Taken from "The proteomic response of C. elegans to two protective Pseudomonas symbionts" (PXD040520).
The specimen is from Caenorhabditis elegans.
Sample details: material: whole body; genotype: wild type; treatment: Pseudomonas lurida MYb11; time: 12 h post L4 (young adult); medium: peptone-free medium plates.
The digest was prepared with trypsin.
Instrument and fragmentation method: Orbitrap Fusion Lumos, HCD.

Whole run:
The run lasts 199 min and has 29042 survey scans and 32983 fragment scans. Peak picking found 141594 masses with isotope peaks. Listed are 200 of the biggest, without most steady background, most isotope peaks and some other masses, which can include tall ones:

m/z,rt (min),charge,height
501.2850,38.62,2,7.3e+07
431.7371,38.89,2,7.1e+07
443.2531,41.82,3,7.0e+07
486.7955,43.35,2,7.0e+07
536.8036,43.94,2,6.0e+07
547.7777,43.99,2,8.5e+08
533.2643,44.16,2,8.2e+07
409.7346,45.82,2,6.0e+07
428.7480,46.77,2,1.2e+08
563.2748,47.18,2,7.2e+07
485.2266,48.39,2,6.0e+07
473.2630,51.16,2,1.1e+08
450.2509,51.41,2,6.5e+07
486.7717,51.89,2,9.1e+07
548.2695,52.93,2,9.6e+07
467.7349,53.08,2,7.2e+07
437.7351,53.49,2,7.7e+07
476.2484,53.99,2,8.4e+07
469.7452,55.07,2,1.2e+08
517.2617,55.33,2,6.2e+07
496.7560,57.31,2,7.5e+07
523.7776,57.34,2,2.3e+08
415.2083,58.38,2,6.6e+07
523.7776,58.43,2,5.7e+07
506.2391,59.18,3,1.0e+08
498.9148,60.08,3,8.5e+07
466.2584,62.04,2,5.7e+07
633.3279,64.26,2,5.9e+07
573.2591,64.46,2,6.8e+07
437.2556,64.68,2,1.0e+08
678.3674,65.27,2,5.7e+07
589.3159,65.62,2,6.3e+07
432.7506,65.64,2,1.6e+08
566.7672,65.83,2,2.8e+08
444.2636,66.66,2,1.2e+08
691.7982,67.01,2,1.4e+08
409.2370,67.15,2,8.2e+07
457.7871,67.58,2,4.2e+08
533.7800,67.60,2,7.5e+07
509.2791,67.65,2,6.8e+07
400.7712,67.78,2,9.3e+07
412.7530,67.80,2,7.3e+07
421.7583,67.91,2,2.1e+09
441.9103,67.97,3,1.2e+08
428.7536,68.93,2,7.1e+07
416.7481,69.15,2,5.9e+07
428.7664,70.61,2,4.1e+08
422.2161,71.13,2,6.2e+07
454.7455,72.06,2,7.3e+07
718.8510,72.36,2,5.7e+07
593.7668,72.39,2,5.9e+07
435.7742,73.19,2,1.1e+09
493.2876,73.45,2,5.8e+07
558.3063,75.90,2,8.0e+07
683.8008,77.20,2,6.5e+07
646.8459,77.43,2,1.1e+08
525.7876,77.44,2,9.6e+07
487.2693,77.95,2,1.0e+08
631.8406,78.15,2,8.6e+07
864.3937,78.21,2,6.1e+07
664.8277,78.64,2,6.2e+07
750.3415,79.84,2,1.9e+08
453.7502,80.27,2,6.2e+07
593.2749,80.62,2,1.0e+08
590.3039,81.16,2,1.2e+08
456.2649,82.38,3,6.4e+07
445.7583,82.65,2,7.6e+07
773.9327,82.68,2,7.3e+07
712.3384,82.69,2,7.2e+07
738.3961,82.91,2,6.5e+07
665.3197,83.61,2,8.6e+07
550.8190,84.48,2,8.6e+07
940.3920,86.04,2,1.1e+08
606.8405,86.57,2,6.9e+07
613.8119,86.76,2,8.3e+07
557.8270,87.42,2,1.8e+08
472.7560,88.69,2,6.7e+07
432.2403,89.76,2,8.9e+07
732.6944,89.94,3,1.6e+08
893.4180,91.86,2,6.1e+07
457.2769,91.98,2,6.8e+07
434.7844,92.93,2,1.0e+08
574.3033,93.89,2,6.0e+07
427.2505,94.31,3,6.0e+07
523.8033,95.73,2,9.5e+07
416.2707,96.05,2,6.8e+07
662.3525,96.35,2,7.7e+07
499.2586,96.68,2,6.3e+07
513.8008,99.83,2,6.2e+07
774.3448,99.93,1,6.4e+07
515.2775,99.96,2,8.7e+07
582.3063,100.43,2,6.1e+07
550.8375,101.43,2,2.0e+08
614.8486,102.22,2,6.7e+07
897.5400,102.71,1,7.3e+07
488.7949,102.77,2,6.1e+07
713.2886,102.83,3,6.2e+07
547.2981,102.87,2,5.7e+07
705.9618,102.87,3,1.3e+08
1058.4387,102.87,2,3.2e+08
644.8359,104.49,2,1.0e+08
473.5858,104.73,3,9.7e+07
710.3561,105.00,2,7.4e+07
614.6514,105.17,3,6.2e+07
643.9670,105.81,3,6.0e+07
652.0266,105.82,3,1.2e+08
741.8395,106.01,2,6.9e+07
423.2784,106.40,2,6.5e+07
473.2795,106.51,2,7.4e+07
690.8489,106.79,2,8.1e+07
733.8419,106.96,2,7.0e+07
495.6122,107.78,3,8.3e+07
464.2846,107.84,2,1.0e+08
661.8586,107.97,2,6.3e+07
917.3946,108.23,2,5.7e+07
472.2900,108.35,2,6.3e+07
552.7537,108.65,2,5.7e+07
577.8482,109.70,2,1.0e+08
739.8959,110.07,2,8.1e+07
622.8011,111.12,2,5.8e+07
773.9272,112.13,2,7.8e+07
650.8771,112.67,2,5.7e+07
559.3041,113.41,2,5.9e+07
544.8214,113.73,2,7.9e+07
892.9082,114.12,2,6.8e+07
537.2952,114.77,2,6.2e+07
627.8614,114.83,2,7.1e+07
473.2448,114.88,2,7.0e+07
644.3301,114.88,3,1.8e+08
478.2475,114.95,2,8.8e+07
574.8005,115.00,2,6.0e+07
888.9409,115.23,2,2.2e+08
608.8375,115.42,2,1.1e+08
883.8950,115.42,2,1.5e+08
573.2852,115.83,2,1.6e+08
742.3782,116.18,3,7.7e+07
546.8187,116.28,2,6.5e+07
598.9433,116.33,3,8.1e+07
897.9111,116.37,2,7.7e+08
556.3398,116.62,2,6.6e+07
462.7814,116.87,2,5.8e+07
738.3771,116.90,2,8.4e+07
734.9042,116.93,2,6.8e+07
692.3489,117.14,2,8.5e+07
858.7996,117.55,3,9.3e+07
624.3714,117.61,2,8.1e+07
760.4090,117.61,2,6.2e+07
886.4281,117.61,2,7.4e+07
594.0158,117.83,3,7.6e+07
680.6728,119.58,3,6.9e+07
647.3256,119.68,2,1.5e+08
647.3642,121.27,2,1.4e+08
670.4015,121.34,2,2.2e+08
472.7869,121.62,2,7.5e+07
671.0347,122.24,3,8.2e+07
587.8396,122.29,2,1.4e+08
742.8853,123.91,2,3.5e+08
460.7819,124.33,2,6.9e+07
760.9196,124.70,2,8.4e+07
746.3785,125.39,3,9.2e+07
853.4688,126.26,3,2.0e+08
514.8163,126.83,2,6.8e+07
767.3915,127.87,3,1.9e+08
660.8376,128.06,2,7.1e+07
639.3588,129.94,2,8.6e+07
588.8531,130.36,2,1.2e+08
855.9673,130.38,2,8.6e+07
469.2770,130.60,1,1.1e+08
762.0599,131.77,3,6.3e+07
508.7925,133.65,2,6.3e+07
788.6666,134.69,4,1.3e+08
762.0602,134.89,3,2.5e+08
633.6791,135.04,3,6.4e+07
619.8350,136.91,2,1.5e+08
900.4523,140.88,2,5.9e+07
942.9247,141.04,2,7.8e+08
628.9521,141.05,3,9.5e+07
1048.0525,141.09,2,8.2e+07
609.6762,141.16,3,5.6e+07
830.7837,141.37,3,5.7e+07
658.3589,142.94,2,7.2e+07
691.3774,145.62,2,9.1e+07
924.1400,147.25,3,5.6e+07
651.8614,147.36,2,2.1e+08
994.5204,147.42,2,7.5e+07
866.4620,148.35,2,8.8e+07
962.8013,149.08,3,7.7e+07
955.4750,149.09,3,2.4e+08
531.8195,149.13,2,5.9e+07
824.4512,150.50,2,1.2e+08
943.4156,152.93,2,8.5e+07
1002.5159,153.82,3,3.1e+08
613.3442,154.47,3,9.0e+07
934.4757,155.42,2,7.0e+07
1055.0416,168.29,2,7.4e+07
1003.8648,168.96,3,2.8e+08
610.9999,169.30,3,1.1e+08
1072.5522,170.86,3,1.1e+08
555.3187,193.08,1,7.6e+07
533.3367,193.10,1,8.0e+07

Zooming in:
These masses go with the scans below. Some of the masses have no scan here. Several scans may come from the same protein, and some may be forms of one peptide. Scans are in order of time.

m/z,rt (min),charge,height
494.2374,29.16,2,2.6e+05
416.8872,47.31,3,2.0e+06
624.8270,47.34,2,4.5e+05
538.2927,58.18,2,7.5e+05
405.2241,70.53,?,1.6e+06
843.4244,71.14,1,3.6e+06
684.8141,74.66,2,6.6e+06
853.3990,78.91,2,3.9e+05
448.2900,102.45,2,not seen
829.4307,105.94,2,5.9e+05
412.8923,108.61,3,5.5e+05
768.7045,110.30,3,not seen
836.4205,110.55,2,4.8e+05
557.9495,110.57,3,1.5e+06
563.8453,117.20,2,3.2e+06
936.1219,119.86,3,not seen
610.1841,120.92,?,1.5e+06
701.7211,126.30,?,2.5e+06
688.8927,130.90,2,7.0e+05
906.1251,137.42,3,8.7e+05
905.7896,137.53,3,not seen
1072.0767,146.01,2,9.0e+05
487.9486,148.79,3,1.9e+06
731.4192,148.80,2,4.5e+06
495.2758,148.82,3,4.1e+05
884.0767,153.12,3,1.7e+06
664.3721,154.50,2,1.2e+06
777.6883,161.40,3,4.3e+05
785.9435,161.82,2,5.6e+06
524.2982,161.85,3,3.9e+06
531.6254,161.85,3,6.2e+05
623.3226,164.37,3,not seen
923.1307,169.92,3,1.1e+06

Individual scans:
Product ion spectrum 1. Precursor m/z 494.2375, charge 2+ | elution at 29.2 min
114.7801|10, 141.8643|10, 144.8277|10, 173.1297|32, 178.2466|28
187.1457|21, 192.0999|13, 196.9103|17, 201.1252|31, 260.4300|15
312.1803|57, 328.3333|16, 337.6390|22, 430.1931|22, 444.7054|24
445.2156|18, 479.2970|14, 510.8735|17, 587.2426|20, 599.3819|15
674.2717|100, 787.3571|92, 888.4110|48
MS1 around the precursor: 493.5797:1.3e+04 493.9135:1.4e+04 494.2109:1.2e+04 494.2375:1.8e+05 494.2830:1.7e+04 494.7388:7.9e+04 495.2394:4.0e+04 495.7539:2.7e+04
Candidate: VTLSC(cam)DHR
Reliability: 99%
Runners-up: none
From: Dihydrolipoyllysine-residue acetyltransferase component of pyruvate dehydrogenase complex, mitochondrial (dlat-1, Q19749)
Explained peaks: {"173.13": "a2", "201.13": "b2", "312.18": "y2", "337.64": "y5^2", "444.71": "y7^2", "587.24": "y4", "674.27": "y5", "787.36": "y6", "888.41": "y7"}

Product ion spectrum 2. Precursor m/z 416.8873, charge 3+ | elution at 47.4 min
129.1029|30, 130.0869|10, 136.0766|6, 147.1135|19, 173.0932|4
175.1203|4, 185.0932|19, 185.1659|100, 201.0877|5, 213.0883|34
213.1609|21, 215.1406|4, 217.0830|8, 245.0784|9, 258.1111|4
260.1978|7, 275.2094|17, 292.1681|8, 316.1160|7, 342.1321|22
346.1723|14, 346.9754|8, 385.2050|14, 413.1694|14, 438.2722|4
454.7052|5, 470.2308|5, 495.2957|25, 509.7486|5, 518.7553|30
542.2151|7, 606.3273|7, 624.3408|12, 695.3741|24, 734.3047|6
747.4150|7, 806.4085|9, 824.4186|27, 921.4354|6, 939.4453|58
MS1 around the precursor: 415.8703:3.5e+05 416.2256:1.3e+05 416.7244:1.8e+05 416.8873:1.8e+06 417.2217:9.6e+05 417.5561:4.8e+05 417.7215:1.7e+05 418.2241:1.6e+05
Candidate: LVPDEAEGYKK
Reliability: 99%
Runners-up: none
From: Dihydrolipoyllysine-residue acetyltransferase component of pyruvate dehydrogenase complex, mitochondrial (dlat-1, Q19749)
Explained peaks: {"129.10": "y1-18", "130.09": "y1-17", "136.08": "immonium Y", "147.11": "y1", "173.09": "internal-EA-28", "185.09": "internal-PD-28", "185.17": "a2", "201.09": "internal-EA", "213.09": "internal-PD", "213.16": "b2", "217.08": "internal-DE-28", "245.08": "internal-DE", "258.11": "internal-AEG", "275.21": "y2", "292.17": "internal-YK", "316.12": "internal-DEA", "342.13": "internal-PDE", "346.17": "y9^3", "413.17": "internal-PDEA", "438.27": "y3", "470.23": "y8^2", "495.30": "y4", "509.75": "y9-18^2", "518.76": "y9^2", "542.22": "internal-PDEAE", "606.33": "y5-18", "624.34": "y5", "695.37": "y6", "806.41": "y7-18", "824.42": "y7", "921.44": "y8-18", "939.45": "y8"}

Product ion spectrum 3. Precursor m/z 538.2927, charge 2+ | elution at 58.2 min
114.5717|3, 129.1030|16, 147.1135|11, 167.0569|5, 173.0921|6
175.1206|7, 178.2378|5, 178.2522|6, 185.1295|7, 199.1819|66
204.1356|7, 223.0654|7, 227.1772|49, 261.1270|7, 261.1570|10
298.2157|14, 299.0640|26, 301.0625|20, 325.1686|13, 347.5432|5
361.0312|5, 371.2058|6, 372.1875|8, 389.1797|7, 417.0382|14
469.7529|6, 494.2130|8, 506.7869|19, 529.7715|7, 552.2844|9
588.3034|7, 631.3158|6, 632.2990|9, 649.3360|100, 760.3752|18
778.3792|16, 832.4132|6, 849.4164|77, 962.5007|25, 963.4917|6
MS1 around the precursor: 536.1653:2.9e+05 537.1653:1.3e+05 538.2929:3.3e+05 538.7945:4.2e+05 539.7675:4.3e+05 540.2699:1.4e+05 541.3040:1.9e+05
Candidate: ILAEPYQNK
Reliability: 99%
Runners-up: none
From: Transmembrane GTPase fzo-1 (fzo-1, Q23424)
Explained peaks: {"129.10": "y1-18", "147.11": "y1", "185.13": "internal-LA", "199.18": "a2", "227.18": "b2", "261.13": "internal-PY", "261.16": "y2", "298.22": "b3", "325.17": "y5^2", "371.21": "y3-18", "372.19": "y3-17", "552.28": "y4", "649.34": "y5", "760.38": "y6-18", "778.38": "y6", "849.42": "y7", "962.50": "y8"}

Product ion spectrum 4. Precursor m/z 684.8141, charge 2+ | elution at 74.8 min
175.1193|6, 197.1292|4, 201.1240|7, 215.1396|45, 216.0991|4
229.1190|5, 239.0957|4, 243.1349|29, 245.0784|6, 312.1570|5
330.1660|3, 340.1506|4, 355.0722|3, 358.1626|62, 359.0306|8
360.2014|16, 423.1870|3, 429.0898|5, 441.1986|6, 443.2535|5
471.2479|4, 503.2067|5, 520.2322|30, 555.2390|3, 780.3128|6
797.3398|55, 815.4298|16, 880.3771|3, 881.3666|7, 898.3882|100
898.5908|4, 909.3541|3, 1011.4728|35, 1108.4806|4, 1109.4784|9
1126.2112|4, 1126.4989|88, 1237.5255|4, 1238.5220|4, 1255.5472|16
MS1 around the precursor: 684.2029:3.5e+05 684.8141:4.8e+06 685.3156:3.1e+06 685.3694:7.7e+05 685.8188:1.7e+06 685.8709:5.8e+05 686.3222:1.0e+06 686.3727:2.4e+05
Candidate: LEDLTNYC(cam)GQR
Reliability: 99%
Runners-up: none
From: DUF281 domain-containing protein (CELE_D1086.10, B1Q273)
Explained peaks: {"175.12": "y1", "201.12": "internal-DL-28", "215.14": "a2", "216.10": "internal-TN", "229.12": "internal-DL", "243.13": "b2", "245.08": "internal-ED", "330.17": "a3", "340.15": "b3-18", "358.16": "b3", "360.20": "y3", "443.25": "a4", "471.25": "b4", "503.21": "y4-17", "520.23": "y4", "555.24": "y9-17^2", "780.31": "y6-17", "797.34": "y6", "880.38": "y7-18", "881.37": "y7-17", "898.39": "y7", "1011.47": "y8", "1108.48": "y9-18", "1109.48": "y9-17", "1126.50": "y9", "1237.53": "y10-18", "1238.52": "y10-17", "1255.55": "y10"}

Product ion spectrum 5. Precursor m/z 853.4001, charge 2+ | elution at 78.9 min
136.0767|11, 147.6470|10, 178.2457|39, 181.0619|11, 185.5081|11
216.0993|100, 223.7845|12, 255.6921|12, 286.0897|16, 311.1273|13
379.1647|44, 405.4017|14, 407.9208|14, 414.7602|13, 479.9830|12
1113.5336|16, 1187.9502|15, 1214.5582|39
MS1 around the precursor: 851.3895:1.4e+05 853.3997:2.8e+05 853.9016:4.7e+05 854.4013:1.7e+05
Candidate: SQYITNTETSYVDGK
Reliability: 60%
Runners-up: none of these (prob. 40%)
From: DOMON domain-containing protein (C13B4.1, A0A486WXC8), if the peptide is right
Explained peaks: {"136.08": "immonium Y", "216.10": "b2", "379.16": "b3", "1214.56": "y11"}

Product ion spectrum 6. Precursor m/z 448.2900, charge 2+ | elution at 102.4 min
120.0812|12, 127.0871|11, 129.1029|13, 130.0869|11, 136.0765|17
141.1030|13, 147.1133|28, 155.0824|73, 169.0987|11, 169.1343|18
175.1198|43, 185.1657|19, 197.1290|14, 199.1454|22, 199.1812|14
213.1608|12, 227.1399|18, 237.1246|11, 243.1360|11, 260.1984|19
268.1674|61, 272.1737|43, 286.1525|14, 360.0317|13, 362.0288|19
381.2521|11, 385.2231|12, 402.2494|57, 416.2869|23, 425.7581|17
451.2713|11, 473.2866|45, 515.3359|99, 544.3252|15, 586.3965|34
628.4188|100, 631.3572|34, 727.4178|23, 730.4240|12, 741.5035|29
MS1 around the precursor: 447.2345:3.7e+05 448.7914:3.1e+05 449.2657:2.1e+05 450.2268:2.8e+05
Candidate: HLKTGVLK
Reliability: 25%
Runners-up: AIPVGLLGR (prob. 5%); none of these (prob. 70%)
Explained peaks for the leading candidate: {"129.10": "y1-18", "130.09": "y1-17", "147.11": "y1", "260.20": "y2", "416.29": "y4"}

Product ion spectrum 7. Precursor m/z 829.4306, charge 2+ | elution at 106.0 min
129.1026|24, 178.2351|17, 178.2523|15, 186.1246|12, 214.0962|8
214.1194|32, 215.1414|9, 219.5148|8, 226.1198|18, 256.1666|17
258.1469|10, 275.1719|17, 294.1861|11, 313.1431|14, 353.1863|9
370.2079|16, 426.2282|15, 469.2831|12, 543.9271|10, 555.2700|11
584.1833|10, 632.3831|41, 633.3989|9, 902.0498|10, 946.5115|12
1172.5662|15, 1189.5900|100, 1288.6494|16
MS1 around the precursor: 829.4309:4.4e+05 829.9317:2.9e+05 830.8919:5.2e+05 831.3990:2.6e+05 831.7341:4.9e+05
Candidate: GVVNVGGEAENPQIFK
Reliability: 90%
Runners-up: none
From: DOMON domain-containing protein (C13B4.1, A0A486WXC8)
Explained peaks: {"129.10": "a2", "186.12": "internal-VN-28", "214.12": "internal-VN", "226.12": "internal-PQ", "256.17": "b3", "294.19": "y2", "353.19": "b4-17", "370.21": "b4", "469.28": "b5", "632.38": "y5", "946.51": "y8", "1172.57": "y11-17", "1189.59": "y11", "1288.65": "y12"}

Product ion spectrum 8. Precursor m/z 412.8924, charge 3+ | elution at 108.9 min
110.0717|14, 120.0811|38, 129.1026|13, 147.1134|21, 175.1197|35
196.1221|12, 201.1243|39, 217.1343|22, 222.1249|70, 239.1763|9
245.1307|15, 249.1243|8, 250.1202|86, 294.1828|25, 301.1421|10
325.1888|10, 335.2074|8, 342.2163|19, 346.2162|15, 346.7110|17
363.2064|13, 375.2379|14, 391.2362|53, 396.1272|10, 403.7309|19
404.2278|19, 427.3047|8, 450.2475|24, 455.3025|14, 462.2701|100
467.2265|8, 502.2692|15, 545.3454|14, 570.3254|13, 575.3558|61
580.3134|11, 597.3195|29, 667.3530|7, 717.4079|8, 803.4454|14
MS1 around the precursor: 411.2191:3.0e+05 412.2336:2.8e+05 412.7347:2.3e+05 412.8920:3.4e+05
Candidate: KVNIDFEPFK
Reliability: 99%
Runners-up: none
From: Eukaryotic peptide chain release factor subunit 1 (erfa-1, O16520)
Explained peaks: {"120.08": "immonium F", "129.10": "y1-18", "147.11": "y1", "196.12": "y3^2", "294.18": "y2", "325.19": "b3-17", "342.22": "b3", "391.24": "y3", "427.30": "a4", "455.30": "b4", "502.27": "y4-18", "570.33": "b5", "667.35": "y5", "717.41": "b6"}

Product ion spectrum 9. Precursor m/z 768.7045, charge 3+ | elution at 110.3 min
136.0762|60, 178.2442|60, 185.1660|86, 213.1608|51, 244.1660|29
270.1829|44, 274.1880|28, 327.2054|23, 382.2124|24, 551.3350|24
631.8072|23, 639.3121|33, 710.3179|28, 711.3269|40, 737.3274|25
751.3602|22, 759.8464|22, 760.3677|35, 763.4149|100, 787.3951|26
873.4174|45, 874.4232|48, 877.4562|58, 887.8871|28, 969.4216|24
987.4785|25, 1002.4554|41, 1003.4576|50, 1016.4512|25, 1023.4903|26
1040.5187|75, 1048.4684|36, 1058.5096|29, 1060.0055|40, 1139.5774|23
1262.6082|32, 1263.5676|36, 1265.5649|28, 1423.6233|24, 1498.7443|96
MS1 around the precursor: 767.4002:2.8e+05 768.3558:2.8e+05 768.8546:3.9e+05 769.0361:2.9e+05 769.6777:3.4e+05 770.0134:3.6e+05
Candidate: unidentified

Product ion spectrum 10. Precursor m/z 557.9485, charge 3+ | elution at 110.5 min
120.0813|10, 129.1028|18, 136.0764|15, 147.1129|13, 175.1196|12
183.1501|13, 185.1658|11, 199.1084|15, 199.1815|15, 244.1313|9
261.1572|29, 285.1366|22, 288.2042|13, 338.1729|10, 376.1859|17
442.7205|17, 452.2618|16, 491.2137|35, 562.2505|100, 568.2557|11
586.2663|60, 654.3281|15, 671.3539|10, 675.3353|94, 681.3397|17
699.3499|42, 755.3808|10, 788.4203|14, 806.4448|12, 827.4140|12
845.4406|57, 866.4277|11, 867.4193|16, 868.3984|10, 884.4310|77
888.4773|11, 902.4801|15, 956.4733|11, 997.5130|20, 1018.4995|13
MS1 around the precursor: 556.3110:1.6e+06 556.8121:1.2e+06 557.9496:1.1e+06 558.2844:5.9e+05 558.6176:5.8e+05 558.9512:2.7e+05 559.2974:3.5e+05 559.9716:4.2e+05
Candidate: FHTEALQGLLADDNK
Reliability: 99%
Runners-up: none
From: Eukaryotic peptide chain release factor subunit 1 (erfa-1, O16520)
Explained peaks: {"120.08": "immonium F", "129.10": "y1-18", "147.11": "y1", "244.13": "y2-17", "261.16": "y2", "285.14": "b2", "338.17": "y6^2", "376.19": "y3", "442.72": "b8^2", "491.21": "y4", "562.25": "y5", "568.26": "b5-18", "586.27": "b5", "671.35": "a6", "675.34": "y6", "681.34": "b6-18", "699.35": "b6", "788.42": "y7", "827.41": "b7", "845.44": "y8", "866.43": "b8-18", "884.43": "b8", "956.47": "y9-17", "997.51": "b9"}

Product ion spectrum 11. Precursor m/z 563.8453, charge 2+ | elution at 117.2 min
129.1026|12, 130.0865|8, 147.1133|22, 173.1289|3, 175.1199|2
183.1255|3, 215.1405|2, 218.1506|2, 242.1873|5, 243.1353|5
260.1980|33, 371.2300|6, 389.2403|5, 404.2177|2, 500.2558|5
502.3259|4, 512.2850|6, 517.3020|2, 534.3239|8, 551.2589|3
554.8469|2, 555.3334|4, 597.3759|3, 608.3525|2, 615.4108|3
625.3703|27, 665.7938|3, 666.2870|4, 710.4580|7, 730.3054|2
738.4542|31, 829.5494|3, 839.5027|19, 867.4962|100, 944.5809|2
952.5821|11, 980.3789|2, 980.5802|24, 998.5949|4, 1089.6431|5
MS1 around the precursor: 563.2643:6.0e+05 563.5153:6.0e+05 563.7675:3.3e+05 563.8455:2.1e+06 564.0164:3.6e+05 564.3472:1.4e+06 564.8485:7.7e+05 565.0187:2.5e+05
Candidate: none found

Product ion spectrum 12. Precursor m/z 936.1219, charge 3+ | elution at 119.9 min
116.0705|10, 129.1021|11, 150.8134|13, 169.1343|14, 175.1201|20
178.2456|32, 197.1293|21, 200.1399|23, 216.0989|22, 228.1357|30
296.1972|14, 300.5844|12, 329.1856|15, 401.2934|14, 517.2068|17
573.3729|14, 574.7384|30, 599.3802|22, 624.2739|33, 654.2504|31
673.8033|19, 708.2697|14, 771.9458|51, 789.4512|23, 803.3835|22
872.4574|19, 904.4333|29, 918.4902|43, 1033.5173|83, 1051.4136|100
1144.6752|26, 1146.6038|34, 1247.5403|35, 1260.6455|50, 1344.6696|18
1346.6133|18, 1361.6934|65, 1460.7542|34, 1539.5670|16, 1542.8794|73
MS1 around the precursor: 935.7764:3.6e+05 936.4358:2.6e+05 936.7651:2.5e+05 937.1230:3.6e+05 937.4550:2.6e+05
Candidate: SQEGHDPNADPVVVTNIDESETALLR
Reliability: 99%
Runners-up: none
From: Elongation factor Ts, mitochondrial (tsfm-1, Q20819)
Explained peaks: {"169.13": "internal-PV-28", "175.12": "y1", "197.13": "internal-PV", "200.14": "internal-NI-28", "216.10": "b2", "228.14": "internal-NI", "296.20": "internal-PVV", "329.19": "internal-TNI", "401.29": "y3", "517.21": "b10-18^2", "573.37": "y5", "574.74": "b11^2", "624.27": "b12^2", "654.25": "b6", "673.80": "b13^2", "789.45": "y7", "918.49": "y8", "1033.52": "y9", "1051.41": "b10", "1146.60": "y10", "1247.54": "b12", "1260.65": "y11", "1344.67": "y12-17", "1346.61": "b13", "1361.69": "y12", "1460.75": "y13"}

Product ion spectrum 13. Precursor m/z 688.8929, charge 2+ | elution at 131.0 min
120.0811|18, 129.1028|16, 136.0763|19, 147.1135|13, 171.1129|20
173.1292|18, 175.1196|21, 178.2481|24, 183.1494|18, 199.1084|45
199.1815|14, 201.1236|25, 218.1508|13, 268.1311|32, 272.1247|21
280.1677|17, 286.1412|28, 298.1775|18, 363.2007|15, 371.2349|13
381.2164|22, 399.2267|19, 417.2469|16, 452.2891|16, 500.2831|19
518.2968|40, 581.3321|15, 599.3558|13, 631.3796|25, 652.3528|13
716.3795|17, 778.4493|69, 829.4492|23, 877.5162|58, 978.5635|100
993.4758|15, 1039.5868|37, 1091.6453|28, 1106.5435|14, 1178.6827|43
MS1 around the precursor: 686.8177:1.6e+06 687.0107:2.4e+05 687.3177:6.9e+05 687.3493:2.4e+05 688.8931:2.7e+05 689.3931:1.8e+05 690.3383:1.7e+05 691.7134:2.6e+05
Candidate: TPSLTVFLTGAAAK
Reliability: 99%
Runners-up: none
From: DNA-directed RNA polymerase II subunit RPB1 (ama-1, P16356)
Explained peaks: {"120.08": "immonium F", "129.10": "y1-18", "147.11": "y1", "171.11": "a2", "199.11": "b2", "201.12": "y2-17", "218.15": "y2", "268.13": "b3-18", "280.17": "internal-PSL-18", "286.14": "b3", "298.18": "internal-PSL", "381.22": "b4-18", "399.23": "b4", "417.25": "y5", "500.28": "y6-18", "518.30": "y6", "581.33": "b6-18", "631.38": "y7", "778.45": "y8", "877.52": "y9", "978.56": "y10", "1091.65": "y11", "1178.68": "y12"}

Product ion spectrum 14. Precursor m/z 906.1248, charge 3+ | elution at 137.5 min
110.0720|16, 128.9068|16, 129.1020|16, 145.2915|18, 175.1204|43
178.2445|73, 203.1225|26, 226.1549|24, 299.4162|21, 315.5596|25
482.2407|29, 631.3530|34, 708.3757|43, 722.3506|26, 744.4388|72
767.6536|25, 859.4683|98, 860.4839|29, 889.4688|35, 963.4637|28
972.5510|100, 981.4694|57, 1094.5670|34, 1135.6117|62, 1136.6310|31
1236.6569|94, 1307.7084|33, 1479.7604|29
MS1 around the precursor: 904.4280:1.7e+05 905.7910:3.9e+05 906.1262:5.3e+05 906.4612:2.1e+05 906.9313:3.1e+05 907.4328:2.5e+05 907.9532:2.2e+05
Candidate: EGHTIGIGDTIADQATYLDIQNTIR isolated at M+1
Reliability: 90%
Runners-up: none
From: DNA-directed RNA polymerase II subunit RPB1 (ama-1, P16356)
Explained peaks: {"110.07": "immonium H", "175.12": "y1", "482.24": "b10-18^2", "631.35": "y5", "708.38": "b7", "744.44": "y6", "859.47": "y7", "963.46": "b10-18", "972.55": "y8", "981.47": "b10", "1094.57": "b11", "1135.61": "y9", "1236.66": "y10", "1307.71": "y11"}

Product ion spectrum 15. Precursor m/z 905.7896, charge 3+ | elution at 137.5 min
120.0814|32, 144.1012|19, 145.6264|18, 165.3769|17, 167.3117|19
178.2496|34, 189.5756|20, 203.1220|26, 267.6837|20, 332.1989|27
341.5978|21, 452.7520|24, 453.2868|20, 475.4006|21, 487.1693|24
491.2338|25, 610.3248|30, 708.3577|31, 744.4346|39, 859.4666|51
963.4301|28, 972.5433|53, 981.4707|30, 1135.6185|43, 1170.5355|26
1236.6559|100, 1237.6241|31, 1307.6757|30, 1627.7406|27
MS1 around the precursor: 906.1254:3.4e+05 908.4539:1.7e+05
Candidate: EGHTIGIGDTIADQATYLDIQNTIR
Reliability: 90%
Runners-up: none
From: DNA-directed RNA polymerase II subunit RPB1 (ama-1, P16356)
Explained peaks: {"491.23": "b10^2", "610.32": "y10-17^2", "708.36": "b7", "744.43": "y6", "859.47": "y7", "972.54": "y8", "981.47": "b10", "1135.62": "y9", "1236.66": "y10", "1307.68": "y11"}

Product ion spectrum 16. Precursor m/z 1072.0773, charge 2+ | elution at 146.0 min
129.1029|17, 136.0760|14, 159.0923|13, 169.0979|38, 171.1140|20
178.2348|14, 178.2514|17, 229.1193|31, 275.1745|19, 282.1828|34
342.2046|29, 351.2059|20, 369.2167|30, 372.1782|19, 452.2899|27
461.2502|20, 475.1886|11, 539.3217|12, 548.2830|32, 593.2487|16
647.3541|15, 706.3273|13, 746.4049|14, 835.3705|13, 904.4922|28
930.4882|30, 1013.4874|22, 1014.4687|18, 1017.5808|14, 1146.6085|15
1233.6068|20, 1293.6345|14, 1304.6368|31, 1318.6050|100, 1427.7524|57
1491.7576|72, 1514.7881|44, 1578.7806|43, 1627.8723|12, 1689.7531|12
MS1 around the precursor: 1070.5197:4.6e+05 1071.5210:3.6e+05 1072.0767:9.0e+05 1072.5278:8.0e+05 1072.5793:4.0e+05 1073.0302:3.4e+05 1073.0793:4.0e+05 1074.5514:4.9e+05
Candidate: VALPALSPTM(ox)ELGTVVSWQK
Reliability: 99%
Runners-up: none
From: Dihydrolipoyllysine-residue acetyltransferase component of pyruvate dehydrogenase complex, mitochondrial (dlat-1, Q19749)
Explained peaks: {"129.10": "y1-18", "159.09": "immonium W", "171.11": "b2", "275.17": "y2", "282.18": "internal-ALP", "369.22": "internal-PALS", "452.29": "b5", "461.25": "y3", "475.19": "internal-PTM(ox)E", "548.28": "y4", "647.35": "y5", "746.40": "y6", "904.49": "y8", "930.49": "y17^2", "1017.58": "y9", "1146.61": "y10", "1293.63": "y11", "1427.75": "y13-64", "1491.76": "y13", "1514.79": "y14-64", "1578.78": "y14", "1627.87": "y15-64"}
Looks chimeric with: VELIEELPSDALEISEDDK (2+), giving b2 229.12, b3 342.20, y6 706.33, y7 835.37, y12 1318.61

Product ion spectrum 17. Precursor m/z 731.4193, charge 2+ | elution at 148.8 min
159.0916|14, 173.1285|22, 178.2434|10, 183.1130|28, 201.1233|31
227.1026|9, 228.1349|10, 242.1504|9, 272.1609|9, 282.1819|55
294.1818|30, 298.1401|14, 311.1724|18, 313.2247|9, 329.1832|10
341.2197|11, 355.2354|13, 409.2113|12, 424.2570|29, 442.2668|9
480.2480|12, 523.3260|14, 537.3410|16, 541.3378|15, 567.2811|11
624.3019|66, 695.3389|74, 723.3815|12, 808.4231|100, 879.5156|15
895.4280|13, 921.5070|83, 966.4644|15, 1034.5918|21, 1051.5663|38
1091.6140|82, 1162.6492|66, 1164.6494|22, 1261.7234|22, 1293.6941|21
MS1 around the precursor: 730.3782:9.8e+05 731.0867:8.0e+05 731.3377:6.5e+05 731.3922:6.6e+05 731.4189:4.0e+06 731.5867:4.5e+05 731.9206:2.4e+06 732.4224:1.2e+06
Candidate: VTVAGLILAGSADFK
Reliability: 99%
Runners-up: none
From: Eukaryotic peptide chain release factor subunit 1 (erfa-1, O16520)
Explained peaks: {"173.13": "a2", "183.11": "b2-18", "201.12": "b2", "228.13": "internal-VAG", "242.15": "internal-AGL", "272.16": "internal-TVA", "282.18": "b3-18", "294.18": "y2", "329.18": "internal-TVAG", "341.22": "internal-VAGL", "355.24": "internal-AGLI", "409.21": "y3", "480.25": "y4", "523.33": "b6-18", "541.34": "b6", "567.28": "y5", "624.30": "y6", "695.34": "y7", "808.42": "y8", "921.51": "y9", "1034.59": "y10", "1091.61": "y11", "1162.65": "y12", "1261.72": "y13"}

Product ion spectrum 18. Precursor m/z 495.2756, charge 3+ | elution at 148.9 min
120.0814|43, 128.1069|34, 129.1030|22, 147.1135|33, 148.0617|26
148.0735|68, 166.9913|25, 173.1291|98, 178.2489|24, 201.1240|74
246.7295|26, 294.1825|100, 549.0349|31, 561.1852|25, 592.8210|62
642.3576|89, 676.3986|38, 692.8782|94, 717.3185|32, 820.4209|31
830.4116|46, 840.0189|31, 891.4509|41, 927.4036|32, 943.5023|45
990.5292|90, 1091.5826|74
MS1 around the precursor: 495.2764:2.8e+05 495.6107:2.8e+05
Relative to scan 17, this peptide measures about 21.98 Da heavier. Shared peaks include that scan's b2 and y2. Shifted by that mass: that scan's y7 to 717.32, y8 to 830.41.
Candidate: VTVAGLILAGSADFK with a sodium ion in place of a proton (+21.982 Da) (unlocalised)
Reliability: 90%
Runners-up: none
From: Eukaryotic peptide chain release factor subunit 1 (erfa-1, O16520)
Explained peaks: {"120.08": "immonium F", "129.10": "y1-18", "147.11": "y1", "173.13": "a2", "201.12": "b2", "294.18": "y2", "592.82": "y12^2", "642.36": "y13^2", "692.88": "y14^2", "717.32": "y7", "830.41": "y8"}

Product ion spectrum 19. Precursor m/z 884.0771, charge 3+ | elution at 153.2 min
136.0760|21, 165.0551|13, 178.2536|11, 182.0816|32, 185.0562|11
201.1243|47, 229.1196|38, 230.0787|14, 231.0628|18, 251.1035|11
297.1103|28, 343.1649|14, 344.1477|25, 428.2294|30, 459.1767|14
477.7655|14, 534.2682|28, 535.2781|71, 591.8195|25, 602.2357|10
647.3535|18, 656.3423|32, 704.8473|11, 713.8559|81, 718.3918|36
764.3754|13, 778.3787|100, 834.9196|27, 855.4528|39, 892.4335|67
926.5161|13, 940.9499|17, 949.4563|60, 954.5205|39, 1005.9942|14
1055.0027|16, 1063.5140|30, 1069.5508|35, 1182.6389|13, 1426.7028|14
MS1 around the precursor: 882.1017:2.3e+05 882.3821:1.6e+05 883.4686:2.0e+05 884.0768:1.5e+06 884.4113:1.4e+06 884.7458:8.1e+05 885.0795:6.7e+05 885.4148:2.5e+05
Candidate: YRVDLAHVDLEDELDNIDLDDY
Reliability: 99%
Runners-up: none
From: Eukaryotic peptide chain release factor subunit 1 (erfa-1, O16520)
Explained peaks: {"136.08": "immonium Y", "182.08": "y1", "201.12": "internal-DL-28", "229.12": "internal-DL", "230.08": "internal-DN", "231.06": "internal-DD", "297.11": "y2", "343.16": "internal-LDN", "344.15": "internal-DLD", "428.23": "b7^2", "459.18": "internal-DLDD", "477.77": "b8^2", "534.27": "b4", "535.28": "b9^2", "591.82": "b10^2", "647.35": "b5", "656.34": "b11^2", "704.85": "b12-18^2", "713.86": "b12^2", "718.39": "b6", "778.38": "b13^2", "834.92": "b14^2", "855.45": "b7", "892.43": "b15^2", "940.95": "b16-17^2", "949.46": "b16^2", "954.52": "b8", "1005.99": "b17^2", "1055.00": "b18-17^2", "1063.51": "b18^2", "1069.55": "b9", "1182.64": "b10", "1426.70": "b12"}

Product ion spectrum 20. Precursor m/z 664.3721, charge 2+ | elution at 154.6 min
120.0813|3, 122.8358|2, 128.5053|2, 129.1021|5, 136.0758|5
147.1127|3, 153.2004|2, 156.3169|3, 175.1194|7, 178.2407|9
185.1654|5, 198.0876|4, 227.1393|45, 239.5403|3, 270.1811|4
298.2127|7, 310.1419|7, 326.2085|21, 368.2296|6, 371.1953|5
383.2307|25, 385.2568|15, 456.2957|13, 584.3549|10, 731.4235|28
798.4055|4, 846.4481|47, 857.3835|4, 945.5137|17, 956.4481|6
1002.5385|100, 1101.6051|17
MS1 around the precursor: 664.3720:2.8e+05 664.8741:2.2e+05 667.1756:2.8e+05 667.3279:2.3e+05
Candidate: (ac)-ALVGVDFQAPLR
Reliability: 99%
Runners-up: none
From: DNA-directed RNA polymerase II subunit RPB1 (ama-1, P16356)
Explained peaks: {"120.08": "immonium F", "175.12": "y1", "227.14": "b2", "270.18": "internal-LVG", "298.21": "a3", "326.21": "b3", "368.23": "y3-17", "371.20": "internal-VGVD", "383.23": "b4", "385.26": "y3", "456.30": "y4", "584.35": "y5", "731.42": "y6", "846.45": "y7", "945.51": "y8", "1002.54": "y9", "1101.61": "y10"}

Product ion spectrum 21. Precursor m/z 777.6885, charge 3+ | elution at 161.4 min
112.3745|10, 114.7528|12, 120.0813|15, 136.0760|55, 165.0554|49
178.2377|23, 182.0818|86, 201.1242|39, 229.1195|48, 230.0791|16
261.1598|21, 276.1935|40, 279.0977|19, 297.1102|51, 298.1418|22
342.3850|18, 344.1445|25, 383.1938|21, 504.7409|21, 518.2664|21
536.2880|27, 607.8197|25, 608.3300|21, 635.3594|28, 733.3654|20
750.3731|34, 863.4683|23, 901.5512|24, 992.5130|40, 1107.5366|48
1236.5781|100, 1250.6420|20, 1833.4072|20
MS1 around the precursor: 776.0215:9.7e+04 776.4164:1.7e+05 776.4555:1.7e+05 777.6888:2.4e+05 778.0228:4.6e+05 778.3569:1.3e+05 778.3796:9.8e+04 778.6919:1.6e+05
Against scan 19, this peptide measures about 319.17 Da lighter. Shared peaks include that scan's y1 and y2. Shifted by that mass: scan 19's b7 to 536.29 (b5 here), b8 to 635.36 (b6 here), b9 to 750.37 (b7 here), b10 to 863.47 (b8 here), b12 to 1107.54 (b10 here).
Candidate: VDLAHVDLEDELDNIDLDDY
Reliability: 90%
Runners-up: none
From: Eukaryotic peptide chain release factor subunit 1 (erfa-1, O16520)
Explained peaks: {"136.08": "immonium Y", "182.08": "y1", "201.12": "internal-DL-28", "229.12": "internal-DL", "230.08": "internal-DN", "279.10": "y2-18", "297.11": "y2", "518.27": "b5-18", "536.29": "b5", "635.36": "b6", "750.37": "b7", "863.47": "b8", "992.51": "b9", "1107.54": "b10", "1236.58": "b11"}

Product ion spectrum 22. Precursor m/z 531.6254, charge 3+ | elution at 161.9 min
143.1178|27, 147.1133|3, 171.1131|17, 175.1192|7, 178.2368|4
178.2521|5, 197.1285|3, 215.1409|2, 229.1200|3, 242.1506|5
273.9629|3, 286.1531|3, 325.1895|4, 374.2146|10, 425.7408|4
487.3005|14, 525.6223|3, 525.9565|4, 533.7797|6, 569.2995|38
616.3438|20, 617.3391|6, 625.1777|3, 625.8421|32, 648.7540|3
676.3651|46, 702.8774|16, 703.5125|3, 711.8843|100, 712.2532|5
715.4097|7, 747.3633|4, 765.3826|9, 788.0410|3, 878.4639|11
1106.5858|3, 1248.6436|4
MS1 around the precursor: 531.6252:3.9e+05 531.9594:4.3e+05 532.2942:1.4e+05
Candidate: GLATIASEIVELAQR, carrying a sodium ion in place of a proton (+21.982 Da) at an undetermined site
Reliability: 90%
Runners-up: none
From: Dihydrolipoyllysine-residue acetyltransferase component of pyruvate dehydrogenase complex, mitochondrial (dlat-1, Q19749)
Explained peaks: {"143.12": "a2", "171.11": "b2", "175.12": "y1", "197.13": "internal-TI-18", "215.14": "internal-TI", "229.12": "internal-VE", "242.15": "b3", "286.15": "y2-17", "325.19": "b4-18", "374.21": "y3", "487.30": "y4", "525.62": "precursor-18^3", "525.96": "precursor-17^3", "533.78": "y9^2", "569.30": "y10^2", "616.34": "y5", "625.84": "y11^2", "676.37": "y12^2", "702.88": "y13-18^2", "711.88": "y13^2", "715.41": "y6", "747.36": "b8-18", "765.38": "b8", "878.46": "b9", "1106.59": "b11"}

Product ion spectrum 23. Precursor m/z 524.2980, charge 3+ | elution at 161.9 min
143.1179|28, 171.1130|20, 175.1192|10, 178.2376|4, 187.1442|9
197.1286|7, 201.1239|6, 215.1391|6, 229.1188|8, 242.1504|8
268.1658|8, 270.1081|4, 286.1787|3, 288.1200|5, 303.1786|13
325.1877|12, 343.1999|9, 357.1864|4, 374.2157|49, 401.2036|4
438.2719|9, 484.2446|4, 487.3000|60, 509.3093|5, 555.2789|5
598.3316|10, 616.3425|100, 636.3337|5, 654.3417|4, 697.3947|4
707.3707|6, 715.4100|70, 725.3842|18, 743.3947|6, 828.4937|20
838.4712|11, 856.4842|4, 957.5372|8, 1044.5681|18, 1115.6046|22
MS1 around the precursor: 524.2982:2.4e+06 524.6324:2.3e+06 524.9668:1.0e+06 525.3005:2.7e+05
Against scan 22, this peptide measures about 21.98 Da lighter. Recurring here: scan 22's b2, b3, y1, y3, y4, y5 and y6. Shifted by that mass: that scan's b8 to 743.39, b9 to 856.48.
Candidate: GLATIASEIVELAQR
Reliability: 99%
Runners-up: none
From: Dihydrolipoyllysine-residue acetyltransferase component of pyruvate dehydrogenase complex, mitochondrial (dlat-1, Q19749)
Explained peaks: {"143.12": "a2", "171.11": "b2", "175.12": "y1", "187.14": "internal-TI-28", "197.13": "internal-TI-18", "201.12": "internal-VE-28", "215.14": "internal-TI", "229.12": "internal-VE", "242.15": "b3", "268.17": "internal-LAT-18", "270.11": "internal-ASE-18", "286.18": "internal-LAT", "288.12": "internal-ASE", "303.18": "y2", "325.19": "b4-18", "343.20": "b4", "357.19": "y3-17", "374.22": "y3", "401.20": "internal-IASE", "438.27": "b5-18", "487.30": "y4", "509.31": "b6-18", "598.33": "y5-18", "616.34": "y5", "697.39": "y6-18", "715.41": "y6", "725.38": "b8-18", "743.39": "b8", "828.49": "y7", "838.47": "b9-18", "856.48": "b9", "957.54": "y8", "1044.57": "y9", "1115.60": "y10"}

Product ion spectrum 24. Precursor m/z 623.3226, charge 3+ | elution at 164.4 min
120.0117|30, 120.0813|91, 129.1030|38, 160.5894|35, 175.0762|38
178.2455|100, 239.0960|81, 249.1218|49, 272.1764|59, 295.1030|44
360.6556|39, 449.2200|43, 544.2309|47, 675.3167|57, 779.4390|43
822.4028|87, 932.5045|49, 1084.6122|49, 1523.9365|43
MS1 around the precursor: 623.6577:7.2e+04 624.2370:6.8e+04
Candidate: no peptide assigned

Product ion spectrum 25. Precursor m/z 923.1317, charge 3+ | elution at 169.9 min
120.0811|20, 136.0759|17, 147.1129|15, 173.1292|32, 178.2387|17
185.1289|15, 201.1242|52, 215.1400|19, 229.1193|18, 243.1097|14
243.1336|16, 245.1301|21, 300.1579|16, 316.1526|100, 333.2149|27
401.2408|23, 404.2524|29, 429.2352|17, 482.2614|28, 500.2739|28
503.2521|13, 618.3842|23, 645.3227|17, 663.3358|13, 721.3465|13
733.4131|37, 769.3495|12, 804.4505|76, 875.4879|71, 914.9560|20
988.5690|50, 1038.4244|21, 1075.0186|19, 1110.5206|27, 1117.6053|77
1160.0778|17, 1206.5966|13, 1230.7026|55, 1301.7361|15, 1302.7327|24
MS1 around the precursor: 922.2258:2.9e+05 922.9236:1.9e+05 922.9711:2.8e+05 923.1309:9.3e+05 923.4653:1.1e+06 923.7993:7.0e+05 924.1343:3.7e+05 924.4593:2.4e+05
Candidate: TVDIAYGGENGFNQAIELAADTLASVK
Reliability: 99%
Runners-up: none
From: Eukaryotic peptide chain release factor subunit 1 (erfa-1, O16520)
Explained peaks: {"120.08": "immonium F", "136.08": "immonium Y", "147.11": "y1", "173.13": "a2", "185.13": "internal-IA", "201.12": "b2", "215.14": "internal-TL", "229.12": "internal-DI", "243.11": "internal-NQ", "243.13": "internal-IE", "300.16": "internal-DIA", "316.15": "b3", "333.21": "y3", "401.24": "a4", "404.25": "y4", "429.24": "b4", "482.26": "b5-18", "500.27": "b5", "618.38": "y6", "645.32": "b6-18", "663.34": "b6", "733.41": "y7", "804.45": "y8", "875.49": "y9", "988.57": "y10", "1117.61": "y11", "1230.70": "y12", "1301.74": "y13"}

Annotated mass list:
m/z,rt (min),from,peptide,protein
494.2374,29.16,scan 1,VTLSC(cam)DHR,dlat-1
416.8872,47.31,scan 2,LVPDEAEGYKK,dlat-1
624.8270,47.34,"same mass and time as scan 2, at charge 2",LVPDEAEGYKK,dlat-1
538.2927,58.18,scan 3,ILAEPYQNK,fzo-1
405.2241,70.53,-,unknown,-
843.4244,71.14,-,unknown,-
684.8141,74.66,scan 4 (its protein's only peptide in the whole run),LEDLTNYC(cam)GQR,DUF281 domain-containing protein (B1Q273) (rests on one peptide)
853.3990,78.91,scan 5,SQYITNTETSYVDGK (uncertain),"C13B4.1, if the peptide is right"
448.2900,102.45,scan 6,HLKTGVLK (only a guess),-
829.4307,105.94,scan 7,GVVNVGGEAENPQIFK,C13B4.1
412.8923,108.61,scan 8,KVNIDFEPFK,erfa-1
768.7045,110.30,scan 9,unknown,-
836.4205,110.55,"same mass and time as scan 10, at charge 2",FHTEALQGLLADDNK,erfa-1
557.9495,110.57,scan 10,FHTEALQGLLADDNK,erfa-1
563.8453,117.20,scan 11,unknown,-
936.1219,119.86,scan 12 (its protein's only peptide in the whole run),SQEGHDPNADPVVVTNIDESETALLR,tsfm-1 (rests on one peptide)
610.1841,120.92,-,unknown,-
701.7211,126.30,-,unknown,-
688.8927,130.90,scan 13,TPSLTVFLTGAAAK,ama-1
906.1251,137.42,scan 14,EGHTIGIGDTIADQATYLDIQNTIR isolated at M+1,ama-1
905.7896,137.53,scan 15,EGHTIGIGDTIADQATYLDIQNTIR,ama-1
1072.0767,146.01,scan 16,VALPALSPTM(ox)ELGTVVSWQK,dlat-1
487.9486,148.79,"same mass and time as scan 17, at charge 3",VTVAGLILAGSADFK,erfa-1
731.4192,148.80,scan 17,VTVAGLILAGSADFK,erfa-1
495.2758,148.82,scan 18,"VTVAGLILAGSADFK and a sodium ion in place of a proton (+21.982 Da), position not fixed by the fragments",erfa-1
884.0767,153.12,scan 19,YRVDLAHVDLEDELDNIDLDDY,erfa-1
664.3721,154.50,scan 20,(ac)-ALVGVDFQAPLR,ama-1
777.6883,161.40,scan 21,VDLAHVDLEDELDNIDLDDY,erfa-1
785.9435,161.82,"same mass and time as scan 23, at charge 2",GLATIASEIVELAQR,dlat-1
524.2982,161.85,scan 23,GLATIASEIVELAQR,dlat-1
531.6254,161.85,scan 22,GLATIASEIVELAQR + a sodium ion in place of a proton (+21.982 Da) (site open),dlat-1
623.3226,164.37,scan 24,unknown,-
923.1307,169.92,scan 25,TVDIAYGGENGFNQAIELAADTLASVK,erfa-1

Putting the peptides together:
- Scans 1, 2, 16, 22 and 23: 4 peptides of Dihydrolipoyllysine-residue acetyltransferase component of pyruvate dehydrogenase complex, mitochondrial (dlat-1, Q19749). These scans cover residues 80-99, 393-407, 458-468 and 474-481 of its 507 residues.
- Scans 8, 10, 17, 18, 19, 21 and 25: 6 peptides of Eukaryotic peptide chain release factor subunit 1 (erfa-1, O16520). These scans cover residues 117-126, 139-153, 227-241, 261-287 and 422-443 of its 593 residues.
- Scans 13, 14, 15 and 20: 3 peptides of DNA-directed RNA polymerase II subunit RPB1 (ama-1, P16356). These scans cover residues 2-13, 677-701 and 1130-1143 of its 1856 residues.